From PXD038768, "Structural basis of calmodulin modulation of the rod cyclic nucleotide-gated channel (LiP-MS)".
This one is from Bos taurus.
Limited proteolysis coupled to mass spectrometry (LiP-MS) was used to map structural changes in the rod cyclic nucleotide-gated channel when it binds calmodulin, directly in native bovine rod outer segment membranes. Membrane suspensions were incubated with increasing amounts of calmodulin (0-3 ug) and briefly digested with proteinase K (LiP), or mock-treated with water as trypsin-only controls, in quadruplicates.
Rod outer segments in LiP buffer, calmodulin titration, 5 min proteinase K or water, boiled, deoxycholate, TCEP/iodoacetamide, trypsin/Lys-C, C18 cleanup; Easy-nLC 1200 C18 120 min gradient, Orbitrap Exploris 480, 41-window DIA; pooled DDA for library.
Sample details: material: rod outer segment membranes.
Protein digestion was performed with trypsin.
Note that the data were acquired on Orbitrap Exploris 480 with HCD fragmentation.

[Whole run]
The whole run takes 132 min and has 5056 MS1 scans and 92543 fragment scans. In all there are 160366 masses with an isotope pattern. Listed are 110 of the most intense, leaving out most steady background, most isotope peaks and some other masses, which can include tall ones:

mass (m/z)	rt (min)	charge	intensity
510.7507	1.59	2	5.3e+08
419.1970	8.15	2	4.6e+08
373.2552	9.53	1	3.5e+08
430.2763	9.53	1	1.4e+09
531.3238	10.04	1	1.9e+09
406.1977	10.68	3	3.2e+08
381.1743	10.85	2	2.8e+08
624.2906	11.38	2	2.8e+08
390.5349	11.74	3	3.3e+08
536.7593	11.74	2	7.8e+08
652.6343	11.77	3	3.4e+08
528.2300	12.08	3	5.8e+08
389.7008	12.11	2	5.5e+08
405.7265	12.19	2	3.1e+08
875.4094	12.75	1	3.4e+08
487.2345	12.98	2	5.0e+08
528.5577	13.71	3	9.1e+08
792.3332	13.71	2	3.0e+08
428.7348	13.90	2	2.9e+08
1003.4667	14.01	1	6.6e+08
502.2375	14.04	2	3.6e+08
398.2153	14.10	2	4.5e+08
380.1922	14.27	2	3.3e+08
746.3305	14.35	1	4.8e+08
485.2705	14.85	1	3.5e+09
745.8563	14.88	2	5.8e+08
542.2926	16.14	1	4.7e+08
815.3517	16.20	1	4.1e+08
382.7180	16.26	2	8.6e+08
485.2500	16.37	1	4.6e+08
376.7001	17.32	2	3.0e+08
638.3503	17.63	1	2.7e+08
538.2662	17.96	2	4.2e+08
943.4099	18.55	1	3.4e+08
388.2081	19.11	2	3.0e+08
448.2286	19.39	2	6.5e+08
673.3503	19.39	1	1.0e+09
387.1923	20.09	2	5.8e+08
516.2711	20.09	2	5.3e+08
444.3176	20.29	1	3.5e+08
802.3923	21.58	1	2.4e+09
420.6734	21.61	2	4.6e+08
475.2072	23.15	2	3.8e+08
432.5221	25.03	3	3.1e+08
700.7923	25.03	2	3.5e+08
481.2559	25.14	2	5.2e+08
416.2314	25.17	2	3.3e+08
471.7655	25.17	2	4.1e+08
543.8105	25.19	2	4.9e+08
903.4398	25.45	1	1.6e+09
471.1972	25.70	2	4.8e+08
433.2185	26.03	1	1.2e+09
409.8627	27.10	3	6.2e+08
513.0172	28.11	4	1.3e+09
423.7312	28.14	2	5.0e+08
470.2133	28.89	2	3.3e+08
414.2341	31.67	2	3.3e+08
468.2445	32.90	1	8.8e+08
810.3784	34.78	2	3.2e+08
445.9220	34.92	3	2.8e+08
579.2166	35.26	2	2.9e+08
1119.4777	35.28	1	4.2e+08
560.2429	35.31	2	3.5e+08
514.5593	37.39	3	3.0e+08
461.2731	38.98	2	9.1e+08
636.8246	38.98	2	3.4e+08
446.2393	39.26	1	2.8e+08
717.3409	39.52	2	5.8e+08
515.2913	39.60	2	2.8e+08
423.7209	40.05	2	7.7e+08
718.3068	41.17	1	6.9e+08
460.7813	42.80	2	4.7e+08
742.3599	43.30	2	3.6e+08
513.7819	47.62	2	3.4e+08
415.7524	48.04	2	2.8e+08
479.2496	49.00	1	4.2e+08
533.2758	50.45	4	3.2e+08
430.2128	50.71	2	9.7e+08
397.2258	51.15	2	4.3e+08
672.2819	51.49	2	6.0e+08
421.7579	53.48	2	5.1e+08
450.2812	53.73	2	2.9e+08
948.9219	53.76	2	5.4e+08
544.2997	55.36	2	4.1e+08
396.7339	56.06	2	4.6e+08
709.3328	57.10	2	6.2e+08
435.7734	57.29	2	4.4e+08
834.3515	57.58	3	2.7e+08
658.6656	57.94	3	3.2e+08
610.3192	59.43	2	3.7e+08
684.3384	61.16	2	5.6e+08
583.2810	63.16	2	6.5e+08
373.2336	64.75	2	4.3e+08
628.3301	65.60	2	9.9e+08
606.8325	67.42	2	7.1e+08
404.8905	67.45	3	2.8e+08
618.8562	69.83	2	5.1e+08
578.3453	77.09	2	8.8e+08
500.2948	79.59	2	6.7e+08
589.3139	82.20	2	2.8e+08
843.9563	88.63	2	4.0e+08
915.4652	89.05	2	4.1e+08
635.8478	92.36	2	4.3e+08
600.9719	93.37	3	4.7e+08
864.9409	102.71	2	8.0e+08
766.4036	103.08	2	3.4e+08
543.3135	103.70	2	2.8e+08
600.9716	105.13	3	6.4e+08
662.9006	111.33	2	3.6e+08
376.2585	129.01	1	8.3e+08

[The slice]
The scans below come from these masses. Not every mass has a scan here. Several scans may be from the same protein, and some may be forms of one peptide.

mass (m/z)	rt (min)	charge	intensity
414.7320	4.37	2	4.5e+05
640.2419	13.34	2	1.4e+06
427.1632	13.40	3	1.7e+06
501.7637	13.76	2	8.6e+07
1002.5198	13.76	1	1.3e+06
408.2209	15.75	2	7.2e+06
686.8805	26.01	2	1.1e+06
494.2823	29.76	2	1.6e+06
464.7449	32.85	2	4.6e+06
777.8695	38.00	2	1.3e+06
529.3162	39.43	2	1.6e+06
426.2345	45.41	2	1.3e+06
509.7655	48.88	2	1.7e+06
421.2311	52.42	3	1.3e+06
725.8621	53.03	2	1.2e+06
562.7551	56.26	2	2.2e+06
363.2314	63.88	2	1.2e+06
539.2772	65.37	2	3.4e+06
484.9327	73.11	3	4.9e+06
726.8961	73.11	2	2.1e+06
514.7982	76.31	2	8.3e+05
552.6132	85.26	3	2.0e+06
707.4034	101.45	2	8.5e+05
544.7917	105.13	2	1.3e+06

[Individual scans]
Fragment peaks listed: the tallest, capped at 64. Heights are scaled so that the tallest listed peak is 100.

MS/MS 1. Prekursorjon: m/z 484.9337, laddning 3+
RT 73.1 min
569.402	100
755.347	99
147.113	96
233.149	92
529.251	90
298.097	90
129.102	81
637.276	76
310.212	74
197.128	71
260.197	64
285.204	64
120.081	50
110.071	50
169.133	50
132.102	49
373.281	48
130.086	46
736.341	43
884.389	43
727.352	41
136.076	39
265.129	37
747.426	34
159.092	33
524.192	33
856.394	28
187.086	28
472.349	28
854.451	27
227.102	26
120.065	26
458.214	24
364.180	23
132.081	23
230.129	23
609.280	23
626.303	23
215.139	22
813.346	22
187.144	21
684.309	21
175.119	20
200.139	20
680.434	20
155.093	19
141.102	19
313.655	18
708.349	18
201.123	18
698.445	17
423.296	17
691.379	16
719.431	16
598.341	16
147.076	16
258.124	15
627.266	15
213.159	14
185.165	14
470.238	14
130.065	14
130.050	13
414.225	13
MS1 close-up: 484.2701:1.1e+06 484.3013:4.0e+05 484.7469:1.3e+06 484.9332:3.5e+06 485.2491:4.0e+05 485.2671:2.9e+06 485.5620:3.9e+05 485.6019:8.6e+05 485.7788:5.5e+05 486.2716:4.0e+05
Fragment ions:
129.102	y1-H2O
130.086	y1-NH3
147.113	y1
159.092	imm W
169.133	int PV-CO
185.165	int VL-CO
187.144	y3^2+
197.128	int PV
213.159	int VL
227.102	int PE
230.129	a2
258.124	b2
260.197	y2
265.129	b4^2+
285.204	y5^2+
310.212	int PVL
313.655	b5^2+
373.281	y3
414.225	b3
423.296	int PVLL
458.214	int WRD
472.349	y4
529.251	b4
569.402	y5
598.341	y10^2+
609.280	b5-NH3
626.303	b5
680.434	y6-H2O
691.379	y11^2+
698.445	y6
727.352	a6
755.347	b6
856.394	a7
884.389	b7
Possible sequences: {"AWRDPEEPVLLK": "secure, 99%"}
Protein: Aldo-keto reductase family 1 member A1 (AKR1A1, Q3ZCJ2)

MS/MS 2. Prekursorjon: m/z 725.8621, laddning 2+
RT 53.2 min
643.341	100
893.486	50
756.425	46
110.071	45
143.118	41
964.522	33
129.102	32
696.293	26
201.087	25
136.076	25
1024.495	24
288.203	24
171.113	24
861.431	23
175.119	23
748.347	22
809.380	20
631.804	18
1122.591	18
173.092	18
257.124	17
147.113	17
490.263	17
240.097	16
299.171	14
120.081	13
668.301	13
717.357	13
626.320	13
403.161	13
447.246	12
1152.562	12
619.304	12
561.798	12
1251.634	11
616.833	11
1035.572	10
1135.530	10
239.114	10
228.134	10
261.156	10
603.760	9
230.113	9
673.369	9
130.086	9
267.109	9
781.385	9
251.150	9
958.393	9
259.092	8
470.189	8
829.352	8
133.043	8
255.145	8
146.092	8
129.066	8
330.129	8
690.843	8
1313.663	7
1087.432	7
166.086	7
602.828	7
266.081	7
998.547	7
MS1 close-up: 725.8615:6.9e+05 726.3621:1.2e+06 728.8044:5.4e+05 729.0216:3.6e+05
Fragment ions:
129.102	y1-H2O
130.086	y1-NH3
136.076	imm Y
143.118	a2
147.113	y1
171.113	b2
261.156	y2
299.171	b3
490.263	y4
619.304	y5
631.804	y10-H2O^2+
748.347	y6
861.431	y7
1024.495	y8
1135.530	y9-NH3
1152.562	y9
Possible sequences: {"AVQQYLEETQNK": "secure, 99%"}
Protein: A-kinase anchoring protein 7 (AKAP7, A0ABI0NW99)

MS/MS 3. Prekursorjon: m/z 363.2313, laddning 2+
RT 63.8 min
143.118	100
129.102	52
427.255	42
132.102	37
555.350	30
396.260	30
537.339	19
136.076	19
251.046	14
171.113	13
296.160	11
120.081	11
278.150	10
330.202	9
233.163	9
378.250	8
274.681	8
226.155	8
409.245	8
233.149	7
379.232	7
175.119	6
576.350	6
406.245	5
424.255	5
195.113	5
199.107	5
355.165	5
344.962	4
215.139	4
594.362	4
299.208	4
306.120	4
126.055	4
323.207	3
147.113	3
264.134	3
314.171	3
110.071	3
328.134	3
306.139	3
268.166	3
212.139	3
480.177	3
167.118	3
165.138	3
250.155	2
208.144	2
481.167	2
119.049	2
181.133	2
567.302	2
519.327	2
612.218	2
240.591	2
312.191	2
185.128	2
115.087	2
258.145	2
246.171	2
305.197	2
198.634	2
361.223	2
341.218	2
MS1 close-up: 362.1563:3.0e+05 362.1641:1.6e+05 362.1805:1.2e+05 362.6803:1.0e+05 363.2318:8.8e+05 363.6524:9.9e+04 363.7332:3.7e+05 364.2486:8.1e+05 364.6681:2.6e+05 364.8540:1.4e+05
Fragment ions:
132.102	y1
143.118	a2
167.118	int PP-CO
171.113	b2
195.113	int PP
198.634	b4^2+
199.107	int PT
215.139	y2-H2O
226.155	int KP
233.149	y2
278.150	int PPT-H2O
296.160	int PPT
299.208	b3
312.191	y3-H2O
323.207	int KPP
330.202	y3
378.250	b4-H2O
379.232	b4-NH3
396.260	b4
409.245	y4-H2O
424.255	int KPPT
427.255	y4
537.339	y5-H2O
555.350	y5
576.350	b6-H2O
594.362	b6
Possible sequences: {"GLKPPTL": "secure, 98%"}
Protein: Mitochondrial import receptor subunit TOM70 (TOMM70, Q08E34)

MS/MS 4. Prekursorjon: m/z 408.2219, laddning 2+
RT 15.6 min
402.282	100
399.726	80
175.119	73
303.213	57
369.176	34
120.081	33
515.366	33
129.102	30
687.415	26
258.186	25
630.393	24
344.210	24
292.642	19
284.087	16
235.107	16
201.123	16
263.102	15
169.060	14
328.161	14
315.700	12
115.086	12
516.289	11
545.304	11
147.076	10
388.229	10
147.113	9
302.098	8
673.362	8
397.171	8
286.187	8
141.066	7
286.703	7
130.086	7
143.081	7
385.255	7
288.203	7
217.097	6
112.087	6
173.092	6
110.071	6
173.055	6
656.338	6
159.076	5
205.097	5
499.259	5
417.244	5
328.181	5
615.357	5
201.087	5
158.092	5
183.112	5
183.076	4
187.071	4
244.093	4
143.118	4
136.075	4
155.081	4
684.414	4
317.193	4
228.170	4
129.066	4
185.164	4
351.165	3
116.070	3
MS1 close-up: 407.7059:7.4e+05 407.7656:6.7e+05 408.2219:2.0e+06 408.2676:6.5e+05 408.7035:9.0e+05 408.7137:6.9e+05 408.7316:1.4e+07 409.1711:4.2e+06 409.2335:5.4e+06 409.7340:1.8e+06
Fragment ions:
112.087	imm R-NH3
158.092	y1-NH3
173.092	a2
175.119	y1
183.076	b2-H2O
201.087	b2
317.193	y3
388.229	y4
516.289	y5
615.357	y6
Possible sequences: {"EAVQAAAR": "favoured, 80%"}
Protein: Aspartyl aminopeptidase (DNPEP, Q2HJH1), if the peptide is right
Probably co-isolated: EGDIVKR [z=2] - b2 187.071, b3 302.098, y2 303.213, y3 402.282, y4 515.366, y5 630.393, y6 687.415

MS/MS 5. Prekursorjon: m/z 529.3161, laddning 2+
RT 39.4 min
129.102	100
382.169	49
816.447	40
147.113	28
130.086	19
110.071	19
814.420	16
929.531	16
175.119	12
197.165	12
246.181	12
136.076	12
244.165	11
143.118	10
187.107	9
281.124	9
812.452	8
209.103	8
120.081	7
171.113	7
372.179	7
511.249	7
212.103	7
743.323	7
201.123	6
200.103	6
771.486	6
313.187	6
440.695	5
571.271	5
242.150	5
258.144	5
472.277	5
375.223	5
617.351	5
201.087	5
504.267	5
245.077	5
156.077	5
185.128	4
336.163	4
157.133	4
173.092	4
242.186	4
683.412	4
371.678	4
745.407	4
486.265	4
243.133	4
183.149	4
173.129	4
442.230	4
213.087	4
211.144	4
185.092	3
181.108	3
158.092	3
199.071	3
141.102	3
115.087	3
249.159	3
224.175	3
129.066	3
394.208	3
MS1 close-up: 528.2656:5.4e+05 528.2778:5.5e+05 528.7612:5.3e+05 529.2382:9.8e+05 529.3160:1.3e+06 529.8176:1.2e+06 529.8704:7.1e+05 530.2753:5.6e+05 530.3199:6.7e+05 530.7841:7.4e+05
Fragment ions:
129.102	y1-H2O
130.086	y1-NH3
147.113	y1
224.175	b2-H2O
242.186	b2
246.181	y2
313.187	int IAQ
372.179	int LEE
375.223	y3
442.230	int AQLE
504.267	y4
617.351	y5
683.412	b6
745.407	y6
812.452	b7
816.447	y7
929.531	y8
Possible sequences: {"KIAQLEEVK": "secure, 99%"}
Protein: ATP synthase peripheral stalk subunit b, mitochondrial (ATP5PB, P13619)

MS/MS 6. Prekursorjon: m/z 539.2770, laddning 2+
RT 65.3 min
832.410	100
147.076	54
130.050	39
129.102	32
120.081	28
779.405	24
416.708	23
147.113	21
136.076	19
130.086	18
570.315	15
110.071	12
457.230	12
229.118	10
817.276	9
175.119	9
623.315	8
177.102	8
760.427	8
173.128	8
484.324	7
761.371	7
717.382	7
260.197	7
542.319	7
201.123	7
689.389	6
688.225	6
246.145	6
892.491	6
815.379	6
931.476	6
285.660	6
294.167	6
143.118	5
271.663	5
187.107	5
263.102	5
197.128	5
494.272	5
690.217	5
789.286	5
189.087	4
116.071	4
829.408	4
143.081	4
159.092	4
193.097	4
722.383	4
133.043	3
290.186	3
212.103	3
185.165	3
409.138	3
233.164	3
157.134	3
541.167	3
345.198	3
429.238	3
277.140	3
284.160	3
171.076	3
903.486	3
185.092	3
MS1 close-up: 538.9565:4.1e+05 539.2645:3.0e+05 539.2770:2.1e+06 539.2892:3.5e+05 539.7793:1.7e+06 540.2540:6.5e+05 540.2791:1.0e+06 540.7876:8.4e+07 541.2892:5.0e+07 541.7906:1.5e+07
Fragment ions:
110.071	imm H
120.081	imm F
130.050	y1-NH3
136.076	imm Y
147.076	y1
229.118	y2-NH3
246.145	y2
263.102	int FD
277.140	b2-NH3
285.660	b4^2+
294.167	b2
416.708	b6^2+
429.238	a3
457.230	b3
542.319	a4
570.315	b4
689.389	a5
717.382	b5
815.379	b6-NH3
832.410	b6
903.486	a7
931.476	b7
Possible sequences: {"RHYLFDVQ": "secure, 99%"}
Protein: ATP synthase peripheral stalk subunit b, mitochondrial (ATP5PB, P13619)

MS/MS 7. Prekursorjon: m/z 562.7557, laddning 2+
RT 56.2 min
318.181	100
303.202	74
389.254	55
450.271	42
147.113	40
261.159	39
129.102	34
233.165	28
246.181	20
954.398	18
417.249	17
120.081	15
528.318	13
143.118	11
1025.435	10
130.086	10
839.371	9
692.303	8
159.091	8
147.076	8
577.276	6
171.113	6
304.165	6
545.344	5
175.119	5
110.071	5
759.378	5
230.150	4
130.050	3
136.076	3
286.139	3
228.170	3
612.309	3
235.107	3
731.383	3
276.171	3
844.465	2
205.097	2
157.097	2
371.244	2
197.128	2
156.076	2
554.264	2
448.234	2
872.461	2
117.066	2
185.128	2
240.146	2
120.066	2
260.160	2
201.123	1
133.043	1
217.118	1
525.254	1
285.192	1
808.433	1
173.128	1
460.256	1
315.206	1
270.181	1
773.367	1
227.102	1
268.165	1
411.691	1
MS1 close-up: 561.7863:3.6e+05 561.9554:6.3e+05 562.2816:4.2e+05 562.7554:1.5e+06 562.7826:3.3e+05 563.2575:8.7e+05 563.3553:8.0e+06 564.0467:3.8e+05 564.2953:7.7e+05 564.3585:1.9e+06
Fragment ions:
120.081	imm F
133.043	imm C(cam)
143.118	a2
171.113	b2
175.119	y1
286.139	b3
448.234	y3
577.276	y4
692.303	y5
839.371	y6
954.398	y7
1025.435	y8
Possible sequences: {"VADFDEC[+57.0215]IR": "probable, 90%"}
Protein: Mitochondrial import receptor subunit TOM70 (TOMM70, Q08E34)

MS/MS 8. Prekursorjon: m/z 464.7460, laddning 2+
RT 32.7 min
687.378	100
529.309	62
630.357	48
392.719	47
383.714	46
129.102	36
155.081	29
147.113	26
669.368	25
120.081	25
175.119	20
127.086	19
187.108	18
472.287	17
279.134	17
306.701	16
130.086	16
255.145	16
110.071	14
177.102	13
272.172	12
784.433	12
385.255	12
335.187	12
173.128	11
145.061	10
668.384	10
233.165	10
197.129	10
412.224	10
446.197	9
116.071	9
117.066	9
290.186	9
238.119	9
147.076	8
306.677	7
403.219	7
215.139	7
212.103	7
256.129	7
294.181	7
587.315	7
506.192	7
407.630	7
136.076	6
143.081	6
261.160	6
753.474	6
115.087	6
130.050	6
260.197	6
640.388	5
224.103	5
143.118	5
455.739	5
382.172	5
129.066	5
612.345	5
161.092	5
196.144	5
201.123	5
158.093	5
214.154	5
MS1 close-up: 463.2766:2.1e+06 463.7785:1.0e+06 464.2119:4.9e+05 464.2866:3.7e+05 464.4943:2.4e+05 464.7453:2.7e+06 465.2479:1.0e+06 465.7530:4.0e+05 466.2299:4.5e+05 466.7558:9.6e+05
Fragment ions:
117.066	a2
127.086	int GP-CO
145.061	b2
155.081	int GP
158.093	y1-NH3
173.128	int SL-CO
175.119	y1
201.123	int SL
212.103	int GPG
224.103	b3-H2O
238.119	int PGT-H2O
255.145	y2-NH3
256.129	int PGT
272.172	y2
306.677	y6-H2O^2+
335.187	y7-H2O^2+
382.172	b5-H2O
383.714	y8-H2O^2+
385.255	y3
392.719	y8^2+
412.224	y9-H2O^2+
455.739	p-H2O^2+
472.287	y4
529.309	y5
612.345	y6-H2O
630.357	y6
669.368	y7-H2O
687.378	y7
784.433	y8
Possible sequences: {"SGPGTGSLPR": "secure, 99%"}
Protein: Mitochondrial import receptor subunit TOM70 (TOMM70, Q08E34)

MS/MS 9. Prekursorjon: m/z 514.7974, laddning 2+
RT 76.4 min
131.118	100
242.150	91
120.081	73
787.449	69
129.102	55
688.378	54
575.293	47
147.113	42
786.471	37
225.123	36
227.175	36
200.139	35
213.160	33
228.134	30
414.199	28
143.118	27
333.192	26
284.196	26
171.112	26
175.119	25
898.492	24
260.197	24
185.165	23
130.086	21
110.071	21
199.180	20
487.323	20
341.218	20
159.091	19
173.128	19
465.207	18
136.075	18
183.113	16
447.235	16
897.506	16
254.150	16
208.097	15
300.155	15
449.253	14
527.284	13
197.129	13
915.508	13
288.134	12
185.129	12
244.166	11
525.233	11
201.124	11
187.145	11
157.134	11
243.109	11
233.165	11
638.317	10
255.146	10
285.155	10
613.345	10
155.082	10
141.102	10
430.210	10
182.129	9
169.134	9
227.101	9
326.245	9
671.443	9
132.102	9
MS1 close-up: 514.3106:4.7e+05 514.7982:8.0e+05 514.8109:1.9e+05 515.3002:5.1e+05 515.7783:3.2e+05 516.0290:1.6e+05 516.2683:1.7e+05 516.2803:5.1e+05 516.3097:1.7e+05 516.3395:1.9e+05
Fragment ions:
129.102	y1-H2O
130.086	y1-NH3
147.113	y1
159.091	imm W
225.123	b2-NH3
242.150	b2
243.109	int GAN
333.192	y2
341.218	b3
430.210	y3-NH3
447.235	y3
575.293	y5
688.378	y6
787.449	y7
915.508	y8
Possible sequences: {"IQVLGANWK": "secure, 99%"}
Protein: SEC14-like protein 2 (SEC14L2, P58875)

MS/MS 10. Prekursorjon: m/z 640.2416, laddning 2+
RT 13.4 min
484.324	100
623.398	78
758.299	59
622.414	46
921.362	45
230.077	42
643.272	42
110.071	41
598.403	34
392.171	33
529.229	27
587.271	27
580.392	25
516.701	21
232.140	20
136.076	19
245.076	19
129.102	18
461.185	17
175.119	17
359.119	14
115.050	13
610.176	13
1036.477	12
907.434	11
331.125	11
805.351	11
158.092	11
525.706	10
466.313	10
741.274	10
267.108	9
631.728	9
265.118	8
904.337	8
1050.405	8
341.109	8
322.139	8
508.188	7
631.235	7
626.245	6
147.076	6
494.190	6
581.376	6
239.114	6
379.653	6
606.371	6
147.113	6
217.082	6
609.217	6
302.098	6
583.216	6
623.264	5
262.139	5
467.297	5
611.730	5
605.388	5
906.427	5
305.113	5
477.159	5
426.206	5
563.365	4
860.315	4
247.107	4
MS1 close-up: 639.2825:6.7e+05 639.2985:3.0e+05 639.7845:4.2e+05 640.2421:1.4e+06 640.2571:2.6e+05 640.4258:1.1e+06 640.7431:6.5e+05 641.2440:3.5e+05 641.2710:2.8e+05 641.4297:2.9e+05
Fragment ions:
110.071	imm H
115.050	b2
136.076	imm Y
158.092	y1-NH3
175.119	y1
217.082	int DE-CO
230.077	b3
232.140	y2
245.076	int DE
302.098	int GDE
322.139	y5^2+
331.125	a4
341.109	b4-H2O
359.119	b4
379.653	y6^2+
392.171	y3
461.185	y7^2+
516.701	y8-H2O^2+
525.706	y8^2+
529.229	y4
583.216	y9^2+
611.730	y10^2+
626.245	y5-NH3
631.235	p-H2O^2+
631.728	p-NH3^2+
643.272	y5
741.274	y6-NH3
758.299	y6
904.337	y7-NH3
921.362	y7
1050.405	y8
Possible sequences: {"GGDEYDNHC[+57.0215]GR": "secure, 99%"}
Protein: Cation-dependent mannose-6-phosphate receptor (M6PR, P11456)

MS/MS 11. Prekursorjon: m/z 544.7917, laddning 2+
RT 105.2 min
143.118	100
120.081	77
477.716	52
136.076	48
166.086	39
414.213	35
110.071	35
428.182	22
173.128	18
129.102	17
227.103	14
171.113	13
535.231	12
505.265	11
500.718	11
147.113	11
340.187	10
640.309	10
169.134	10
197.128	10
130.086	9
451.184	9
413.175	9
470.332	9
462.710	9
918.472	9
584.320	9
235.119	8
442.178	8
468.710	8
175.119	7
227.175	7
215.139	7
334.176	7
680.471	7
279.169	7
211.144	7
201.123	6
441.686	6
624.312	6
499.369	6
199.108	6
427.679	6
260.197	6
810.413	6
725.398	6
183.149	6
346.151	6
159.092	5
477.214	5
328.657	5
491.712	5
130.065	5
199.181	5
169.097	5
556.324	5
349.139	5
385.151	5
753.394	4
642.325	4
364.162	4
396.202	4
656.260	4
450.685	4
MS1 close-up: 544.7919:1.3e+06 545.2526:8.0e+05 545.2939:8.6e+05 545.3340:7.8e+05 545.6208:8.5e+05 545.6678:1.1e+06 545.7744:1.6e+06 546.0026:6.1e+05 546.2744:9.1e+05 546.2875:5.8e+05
Fragment ions:
110.071	imm H
120.081	imm F
136.076	imm Y
143.118	a2
166.086	y1
171.113	b2
199.108	int PE-CO
227.103	int PE
235.119	int HP
279.169	y2
334.176	b3
340.187	int PEL
346.151	int HPE-H2O
364.162	int HPE
414.213	int YLH
505.265	y4
556.324	a5
584.320	b5
624.312	y5-H2O
642.325	y5
810.413	b7
918.472	y7
Possible sequences: {"GIYLHPELF": "secure, 99%"}
Protein: Long-chain-fatty-acid--CoA ligase (ACSL1, A0AAA9TPD6)

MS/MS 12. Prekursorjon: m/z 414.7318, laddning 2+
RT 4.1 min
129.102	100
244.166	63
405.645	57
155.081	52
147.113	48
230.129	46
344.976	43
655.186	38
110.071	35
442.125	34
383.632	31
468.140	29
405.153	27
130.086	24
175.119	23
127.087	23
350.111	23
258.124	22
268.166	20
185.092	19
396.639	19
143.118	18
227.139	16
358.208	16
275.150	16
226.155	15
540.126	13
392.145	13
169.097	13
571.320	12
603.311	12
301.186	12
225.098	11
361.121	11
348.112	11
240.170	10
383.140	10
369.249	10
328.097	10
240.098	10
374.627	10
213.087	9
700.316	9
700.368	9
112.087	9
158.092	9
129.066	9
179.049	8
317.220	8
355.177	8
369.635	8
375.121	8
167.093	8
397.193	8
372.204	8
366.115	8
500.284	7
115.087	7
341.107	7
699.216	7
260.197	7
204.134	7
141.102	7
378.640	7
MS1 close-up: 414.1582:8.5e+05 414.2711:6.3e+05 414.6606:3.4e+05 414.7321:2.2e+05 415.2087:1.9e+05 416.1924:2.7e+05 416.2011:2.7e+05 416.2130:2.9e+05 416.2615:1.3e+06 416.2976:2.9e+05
Fragment ions:
129.102	y1-H2O
130.086	y1-NH3
147.113	y1
204.134	y2
301.186	y3
358.208	y4
571.320	y6
700.368	y7
Possible sequences: {"KENVGPGK": "probable, 90%"}
Protein: Aldo-keto reductase family 1 member A1 (AKR1A1, Q3ZCJ2)

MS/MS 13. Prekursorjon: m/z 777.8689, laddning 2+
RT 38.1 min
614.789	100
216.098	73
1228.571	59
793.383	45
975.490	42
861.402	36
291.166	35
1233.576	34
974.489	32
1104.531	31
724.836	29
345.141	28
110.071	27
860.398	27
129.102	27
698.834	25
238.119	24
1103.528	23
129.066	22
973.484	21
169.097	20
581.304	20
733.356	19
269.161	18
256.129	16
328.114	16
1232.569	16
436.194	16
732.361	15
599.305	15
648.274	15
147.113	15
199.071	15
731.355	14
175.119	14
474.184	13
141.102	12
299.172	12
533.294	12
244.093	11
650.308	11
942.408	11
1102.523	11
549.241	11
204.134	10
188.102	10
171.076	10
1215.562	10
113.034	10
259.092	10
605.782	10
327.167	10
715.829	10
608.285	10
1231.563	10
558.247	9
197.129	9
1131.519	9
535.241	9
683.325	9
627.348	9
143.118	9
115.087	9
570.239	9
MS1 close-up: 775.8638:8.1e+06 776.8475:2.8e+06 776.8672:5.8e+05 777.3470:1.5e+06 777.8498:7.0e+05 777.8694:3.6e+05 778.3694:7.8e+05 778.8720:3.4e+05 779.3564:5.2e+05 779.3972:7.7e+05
Fragment ions:
110.071	imm H
238.119	b3-H2O
256.129	b3
269.161	y2
299.172	a4
327.167	b4
436.194	int PGSGH
581.304	y6
605.782	y13-H2O^2+
614.789	y13^2+
650.308	y14^2+
698.834	y15^2+
793.383	y8
1131.519	y12
1228.571	y13
Possible sequences: {"ASPAPGSGHPDGPGTHL": "probable, 90%"}
Protein: Mitochondrial import receptor subunit TOM70 (TOMM70, Q08E34)

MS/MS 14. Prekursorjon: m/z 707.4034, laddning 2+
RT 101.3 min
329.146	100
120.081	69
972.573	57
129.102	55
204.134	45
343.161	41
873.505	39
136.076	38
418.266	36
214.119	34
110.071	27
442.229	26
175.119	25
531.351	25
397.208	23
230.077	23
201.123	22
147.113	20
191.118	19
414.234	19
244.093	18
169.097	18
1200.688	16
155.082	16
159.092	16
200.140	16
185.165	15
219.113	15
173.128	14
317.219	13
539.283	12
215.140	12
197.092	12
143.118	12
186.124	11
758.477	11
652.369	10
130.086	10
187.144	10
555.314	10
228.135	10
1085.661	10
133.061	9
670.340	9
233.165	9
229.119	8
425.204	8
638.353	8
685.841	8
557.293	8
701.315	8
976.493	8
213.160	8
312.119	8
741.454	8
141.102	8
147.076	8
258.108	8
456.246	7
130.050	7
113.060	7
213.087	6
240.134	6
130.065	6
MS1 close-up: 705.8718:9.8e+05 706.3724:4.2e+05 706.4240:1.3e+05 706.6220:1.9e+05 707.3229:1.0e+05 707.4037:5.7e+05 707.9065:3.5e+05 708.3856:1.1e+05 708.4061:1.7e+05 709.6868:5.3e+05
Fragment ions:
129.102	y1-H2O
130.086	y1-NH3
147.113	y1
185.165	int IV-CO
186.124	a2
187.144	int IT-CO
197.092	b2-NH3
200.140	int QV-CO
201.123	int DI-CO
204.134	y2
213.160	int IV
214.119	b2
215.140	int IT
228.135	int QV
229.119	int DI
230.077	int ND
244.093	int DQ
312.119	b3-NH3
317.219	y3
329.146	b3
343.161	int NDI
414.234	a4
418.266	y4
425.204	b4-NH3
442.229	b4
456.246	int IVDQ
531.351	y5
741.454	y7-NH3
758.477	y7
873.505	y8
972.573	y9
1085.661	y10
1200.688	y11
Possible sequences: {"VNDIVDQVITIGK": "secure, 99%"}
Protein: Glutamate receptor (GRIA2, F1MBY1)

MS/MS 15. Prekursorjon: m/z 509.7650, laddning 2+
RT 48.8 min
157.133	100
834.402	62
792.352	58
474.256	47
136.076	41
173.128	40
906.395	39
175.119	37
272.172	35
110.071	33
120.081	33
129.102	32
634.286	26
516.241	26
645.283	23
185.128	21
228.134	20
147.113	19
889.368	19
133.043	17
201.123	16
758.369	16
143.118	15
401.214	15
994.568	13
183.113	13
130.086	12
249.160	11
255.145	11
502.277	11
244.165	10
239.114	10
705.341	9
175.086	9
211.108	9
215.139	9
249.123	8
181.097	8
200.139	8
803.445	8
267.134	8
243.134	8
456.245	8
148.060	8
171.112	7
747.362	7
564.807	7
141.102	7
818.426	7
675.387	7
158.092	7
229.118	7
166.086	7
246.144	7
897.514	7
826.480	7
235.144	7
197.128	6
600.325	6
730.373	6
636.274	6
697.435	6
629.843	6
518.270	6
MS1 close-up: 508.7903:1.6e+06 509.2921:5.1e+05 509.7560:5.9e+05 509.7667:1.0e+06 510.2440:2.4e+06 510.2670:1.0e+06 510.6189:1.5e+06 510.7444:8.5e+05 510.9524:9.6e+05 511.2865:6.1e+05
Fragment ions:
129.102	y1-H2O
130.086	y1-NH3
133.043	imm C(cam)
147.113	y1
157.133	a2
185.128	b2
229.118	y4-NH3^2+
244.165	a3
456.245	y4-H2O
474.256	y4
634.286	y5
834.402	y7
Possible sequences: {"AISLC[+57.0215]PTEK": "secure, 99%"}
Protein: Mitochondrial import receptor subunit TOM70 (TOMM70, Q08E34)

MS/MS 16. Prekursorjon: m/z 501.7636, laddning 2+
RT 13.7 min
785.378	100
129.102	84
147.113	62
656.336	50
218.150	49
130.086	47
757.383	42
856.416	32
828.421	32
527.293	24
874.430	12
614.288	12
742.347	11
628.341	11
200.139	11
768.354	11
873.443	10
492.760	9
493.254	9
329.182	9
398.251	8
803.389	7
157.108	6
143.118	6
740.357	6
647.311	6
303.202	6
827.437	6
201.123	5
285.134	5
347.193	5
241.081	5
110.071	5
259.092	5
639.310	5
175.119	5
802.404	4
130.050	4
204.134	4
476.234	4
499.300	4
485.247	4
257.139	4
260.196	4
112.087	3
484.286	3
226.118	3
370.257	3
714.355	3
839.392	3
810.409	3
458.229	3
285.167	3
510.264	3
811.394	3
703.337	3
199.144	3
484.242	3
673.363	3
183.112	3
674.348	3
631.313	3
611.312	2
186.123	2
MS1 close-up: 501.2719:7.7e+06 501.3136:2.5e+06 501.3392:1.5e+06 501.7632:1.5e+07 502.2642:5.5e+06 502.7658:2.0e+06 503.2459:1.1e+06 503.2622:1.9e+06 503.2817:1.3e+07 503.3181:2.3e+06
Fragment ions:
112.087	imm R-NH3
129.102	y1-H2O
130.086	y1-NH3
147.113	y1
200.139	y2-H2O
201.123	y2-NH3
218.150	y2
241.081	int EE-H2O
259.092	int EE
329.182	y3-H2O
347.193	y3
370.257	a3
398.251	b3
458.229	y4-H2O
476.234	y4
492.760	p-H2O^2+
493.254	p-NH3^2+
499.300	a4
510.264	b4-NH3
527.293	b4
628.341	a5
639.310	b5-NH3
656.336	b5
757.383	a6
768.354	b6-NH3
785.378	b6
828.421	a7
839.392	b7-NH3
856.416	b7
Possible sequences: {"RLQEEEAK": "secure, 98%"}
Protein: Filamin A interacting protein 1 like (FILIP1L, F1MJB0)

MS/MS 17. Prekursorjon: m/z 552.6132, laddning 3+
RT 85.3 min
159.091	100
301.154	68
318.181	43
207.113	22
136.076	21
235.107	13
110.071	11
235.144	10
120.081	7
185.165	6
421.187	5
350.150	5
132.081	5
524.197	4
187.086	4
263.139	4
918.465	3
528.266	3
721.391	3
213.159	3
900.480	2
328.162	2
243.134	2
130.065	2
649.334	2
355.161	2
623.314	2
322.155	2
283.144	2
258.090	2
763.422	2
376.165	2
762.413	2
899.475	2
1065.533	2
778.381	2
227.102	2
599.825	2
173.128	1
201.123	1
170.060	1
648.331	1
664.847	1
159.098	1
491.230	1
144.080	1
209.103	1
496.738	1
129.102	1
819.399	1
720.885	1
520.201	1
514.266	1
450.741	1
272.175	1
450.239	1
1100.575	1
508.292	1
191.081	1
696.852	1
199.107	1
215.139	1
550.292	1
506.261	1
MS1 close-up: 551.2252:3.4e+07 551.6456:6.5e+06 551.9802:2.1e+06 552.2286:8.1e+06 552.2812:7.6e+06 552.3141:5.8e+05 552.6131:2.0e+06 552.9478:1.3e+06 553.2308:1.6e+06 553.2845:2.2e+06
Fragment ions: none made
Possible sequences: unassigned

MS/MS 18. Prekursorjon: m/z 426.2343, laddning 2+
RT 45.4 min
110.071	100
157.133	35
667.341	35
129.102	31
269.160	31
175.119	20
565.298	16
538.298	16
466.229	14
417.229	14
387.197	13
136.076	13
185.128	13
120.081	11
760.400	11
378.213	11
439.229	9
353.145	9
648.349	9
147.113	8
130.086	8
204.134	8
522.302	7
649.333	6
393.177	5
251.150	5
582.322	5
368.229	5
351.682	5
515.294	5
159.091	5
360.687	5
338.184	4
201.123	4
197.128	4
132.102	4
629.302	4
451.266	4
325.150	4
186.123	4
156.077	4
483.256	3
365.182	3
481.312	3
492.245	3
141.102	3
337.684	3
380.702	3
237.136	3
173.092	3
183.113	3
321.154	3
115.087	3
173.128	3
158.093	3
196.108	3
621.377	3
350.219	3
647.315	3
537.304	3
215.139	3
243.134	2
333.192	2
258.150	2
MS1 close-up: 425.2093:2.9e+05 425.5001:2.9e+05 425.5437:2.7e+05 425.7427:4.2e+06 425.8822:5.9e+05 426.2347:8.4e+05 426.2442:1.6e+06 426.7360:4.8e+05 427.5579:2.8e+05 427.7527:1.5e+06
Fragment ions:
136.076	imm Y
157.133	a2
158.093	y1-NH3
175.119	y1
185.128	b2
321.154	y2-NH3
338.184	y2
417.229	p-H2O^2+
439.229	y3
538.298	y4
649.333	y5-H2O
667.341	y5
Possible sequences: {"ALEVTYR": "secure, 99%"}
Protein: ATP synthase peripheral stalk subunit b, mitochondrial (ATP5PB, P13619)

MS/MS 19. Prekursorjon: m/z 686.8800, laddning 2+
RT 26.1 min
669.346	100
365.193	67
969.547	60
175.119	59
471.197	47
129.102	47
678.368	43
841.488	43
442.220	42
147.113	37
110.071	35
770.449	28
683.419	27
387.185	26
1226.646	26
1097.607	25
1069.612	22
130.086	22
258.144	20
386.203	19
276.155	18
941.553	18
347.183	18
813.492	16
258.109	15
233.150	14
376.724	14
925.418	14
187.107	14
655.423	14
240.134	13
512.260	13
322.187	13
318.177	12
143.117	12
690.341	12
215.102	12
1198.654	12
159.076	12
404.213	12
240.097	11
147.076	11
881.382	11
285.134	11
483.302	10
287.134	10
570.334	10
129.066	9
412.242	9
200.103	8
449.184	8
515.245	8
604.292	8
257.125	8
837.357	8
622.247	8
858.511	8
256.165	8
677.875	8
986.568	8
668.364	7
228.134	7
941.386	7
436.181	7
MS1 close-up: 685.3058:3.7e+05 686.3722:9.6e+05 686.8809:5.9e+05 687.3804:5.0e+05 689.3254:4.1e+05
Fragment ions:
129.102	y1-H2O
130.086	y1-NH3
147.113	y1
258.144	y2-H2O
276.155	y2
287.134	int SAQ
376.724	b7-H2O^2+
386.203	y3-H2O
387.185	y3-NH3
404.213	y3
412.242	b8-H2O^2+
483.302	b4
515.245	y4-NH3
570.334	b5
655.423	a6
677.875	p-H2O^2+
678.368	p-NH3^2+
683.419	b6
690.341	y6
770.449	b7
813.492	a8
841.488	b8
941.553	a9
969.547	b9
1069.612	a10
1097.607	b10
1198.654	a11
1226.646	b11
Possible sequences: {"RVVQSISAQQEK": "secure, 99%"}
Protein: ATP synthase peripheral stalk subunit b, mitochondrial (ATP5PB, P13619)

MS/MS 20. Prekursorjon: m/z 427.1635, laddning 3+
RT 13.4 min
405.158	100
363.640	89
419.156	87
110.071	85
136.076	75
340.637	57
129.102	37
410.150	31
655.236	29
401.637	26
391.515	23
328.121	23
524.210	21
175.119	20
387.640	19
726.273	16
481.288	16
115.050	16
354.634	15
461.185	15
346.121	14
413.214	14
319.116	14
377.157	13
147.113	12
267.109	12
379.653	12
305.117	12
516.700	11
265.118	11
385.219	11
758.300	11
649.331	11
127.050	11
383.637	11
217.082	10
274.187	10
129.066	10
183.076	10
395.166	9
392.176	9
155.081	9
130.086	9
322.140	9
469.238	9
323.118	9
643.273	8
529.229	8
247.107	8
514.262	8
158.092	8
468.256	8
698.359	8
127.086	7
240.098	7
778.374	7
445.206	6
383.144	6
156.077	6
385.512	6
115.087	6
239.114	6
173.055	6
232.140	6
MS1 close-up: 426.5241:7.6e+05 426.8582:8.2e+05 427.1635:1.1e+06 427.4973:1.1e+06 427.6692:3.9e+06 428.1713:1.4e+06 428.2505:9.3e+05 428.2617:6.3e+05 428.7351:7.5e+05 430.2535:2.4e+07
Same neutral mass as scan 10, in a different charge state and at about the same time. Recurring here: that scan's y1, y2, y4, y5, y5^2+, y6, y6^2+ and y7^2+.
Fragment ions:
110.071	imm H
115.050	b2
136.076	imm Y
158.092	y1-NH3
175.119	y1
232.140	y2
265.118	y4^2+
322.140	y5^2+
379.653	y6^2+
461.185	y7^2+
516.700	y8-H2O^2+
529.229	y4
643.273	y5
758.300	y6
Possible sequences: {"GGDEYDNHC[+57.0215]GR": "secure, 99%"}
Protein: Cation-dependent mannose-6-phosphate receptor (M6PR, P11456)

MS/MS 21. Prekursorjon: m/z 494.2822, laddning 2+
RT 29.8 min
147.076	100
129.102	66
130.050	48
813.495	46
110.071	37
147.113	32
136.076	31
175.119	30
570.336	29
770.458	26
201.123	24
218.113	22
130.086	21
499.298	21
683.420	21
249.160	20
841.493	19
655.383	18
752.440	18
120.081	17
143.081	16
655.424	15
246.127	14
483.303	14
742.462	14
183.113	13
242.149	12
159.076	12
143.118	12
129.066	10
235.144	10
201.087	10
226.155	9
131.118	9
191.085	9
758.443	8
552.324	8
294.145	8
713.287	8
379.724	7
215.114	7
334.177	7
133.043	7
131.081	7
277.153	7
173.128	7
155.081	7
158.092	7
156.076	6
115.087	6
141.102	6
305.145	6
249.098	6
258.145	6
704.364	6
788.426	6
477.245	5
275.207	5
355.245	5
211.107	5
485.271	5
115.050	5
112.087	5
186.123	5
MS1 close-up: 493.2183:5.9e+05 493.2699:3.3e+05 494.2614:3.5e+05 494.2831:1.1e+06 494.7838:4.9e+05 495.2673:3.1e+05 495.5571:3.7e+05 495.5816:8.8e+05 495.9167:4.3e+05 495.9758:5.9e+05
Against scan 19, the neutral mass is about 385.20 Da lighter. Shared peaks include that scan's b4, b5, b6, b7 and b8. Moved by the same mass: scan 19's y6 to 305.145 (y3 here).
Fragment ions:
112.087	imm R-NH3
129.066	y1-H2O
130.050	y1-NH3
147.076	y1
201.087	y2-NH3
218.113	y2
305.145	y3
355.245	b3
483.303	b4
552.324	b5-H2O
570.336	b5
655.424	a6
683.420	b6
752.440	b7-H2O
770.458	b7
813.495	a8
841.493	b8
Possible sequences: {"RVVQSISAQ": "secure, 99%"}
Protein: ATP synthase peripheral stalk subunit b, mitochondrial (ATP5PB, P13619)

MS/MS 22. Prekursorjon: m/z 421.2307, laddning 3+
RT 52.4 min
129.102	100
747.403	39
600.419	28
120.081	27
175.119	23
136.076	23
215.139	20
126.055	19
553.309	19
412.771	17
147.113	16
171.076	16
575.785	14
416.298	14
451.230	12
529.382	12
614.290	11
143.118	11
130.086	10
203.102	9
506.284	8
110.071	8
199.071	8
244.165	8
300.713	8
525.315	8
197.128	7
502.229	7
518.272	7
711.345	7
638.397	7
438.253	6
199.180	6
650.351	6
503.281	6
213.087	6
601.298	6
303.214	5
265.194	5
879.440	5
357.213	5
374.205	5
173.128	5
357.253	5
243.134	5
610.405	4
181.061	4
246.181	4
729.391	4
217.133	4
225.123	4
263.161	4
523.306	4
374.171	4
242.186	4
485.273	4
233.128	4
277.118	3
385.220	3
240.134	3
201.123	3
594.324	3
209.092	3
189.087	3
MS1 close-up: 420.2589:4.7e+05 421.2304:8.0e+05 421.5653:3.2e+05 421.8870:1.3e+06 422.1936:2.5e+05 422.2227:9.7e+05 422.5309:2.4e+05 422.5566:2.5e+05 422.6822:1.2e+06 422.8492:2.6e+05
Fragment ions:
120.081	imm F
129.102	y1-H2O
130.086	y1-NH3
147.113	y1
189.087	a2
199.071	b2-H2O
246.181	y2
357.213	y3-NH3
374.171	int PFE
374.205	y6^2+
438.253	y7^2+
485.273	y4-H2O
502.229	int PFEQ
503.281	y4
523.306	y9^2+
594.324	b6-H2O
601.298	int PFEQV
650.351	y5
729.391	y6-H2O
747.403	y6
Possible sequences: {"ESGLKPFEQVK": "secure, 99%"}
Protein: Long-chain-fatty-acid--CoA ligase (ACSL1, A0AAA9TPD6)

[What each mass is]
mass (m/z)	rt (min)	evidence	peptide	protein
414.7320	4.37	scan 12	KENVGPGK	AKR1A1
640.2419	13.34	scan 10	GGDEYDNHC[+57.0215]GR	M6PR
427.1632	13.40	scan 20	GGDEYDNHC[+57.0215]GR	M6PR
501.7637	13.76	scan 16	RLQEEEAK	FILIP1L
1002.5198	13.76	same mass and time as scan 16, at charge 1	RLQEEEAK	FILIP1L
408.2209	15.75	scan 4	EAVQAAAR (uncertain)	DNPEP, if the peptide is right
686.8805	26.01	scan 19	RVVQSISAQQEK	ATP5PB
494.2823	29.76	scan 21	RVVQSISAQ	ATP5PB
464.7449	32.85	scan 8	SGPGTGSLPR	TOMM70
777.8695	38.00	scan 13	ASPAPGSGHPDGPGTHL	TOMM70
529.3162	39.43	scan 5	KIAQLEEVK	ATP5PB
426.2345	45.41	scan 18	ALEVTYR	ATP5PB
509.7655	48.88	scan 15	AISLC[+57.0215]PTEK	TOMM70
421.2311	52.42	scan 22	ESGLKPFEQVK	ACSL1
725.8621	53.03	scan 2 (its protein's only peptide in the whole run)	AVQQYLEETQNK	AKAP7 (rests on one peptide)
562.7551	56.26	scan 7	VADFDEC[+57.0215]IR	TOMM70
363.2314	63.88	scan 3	GLKPPTL	TOMM70
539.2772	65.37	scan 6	RHYLFDVQ	ATP5PB
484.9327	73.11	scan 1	AWRDPEEPVLLK	AKR1A1
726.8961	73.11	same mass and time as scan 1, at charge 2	AWRDPEEPVLLK	AKR1A1
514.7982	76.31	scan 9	IQVLGANWK	SEC14L2
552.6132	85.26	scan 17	not assigned	-
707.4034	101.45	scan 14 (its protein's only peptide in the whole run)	VNDIVDQVITIGK	GRIA2 (rests on one peptide)
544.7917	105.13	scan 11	GIYLHPELF	ACSL1

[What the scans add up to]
- Scans 1 and 12: 2 peptides of Aldo-keto reductase family 1 member A1 (AKR1A1, Q3ZCJ2). These scans cover residues 61-68 and 219-230 of its 325 residues.
- Scans 3, 7, 8, 13 and 15: 5 peptides of Mitochondrial import receptor subunit TOM70 (TOMM70, Q08E34). These scans cover residues 30-39, 91-107, 141-149, 422-430 and 603-609 of its 609 residues.
- Scans 5, 6, 18, 19 and 21: 5 peptides of ATP synthase peripheral stalk subunit b, mitochondrial (ATP5PB, P13619). These scans cover residues 131-139, 163-170, 177-183 and 222-233 of its 256 residues.
- Scans 11 and 22: 2 peptides of Long-chain-fatty-acid--CoA ligase (ACSL1, A0AAA9TPD6). These scans cover residues 715-734 of its 769 residues.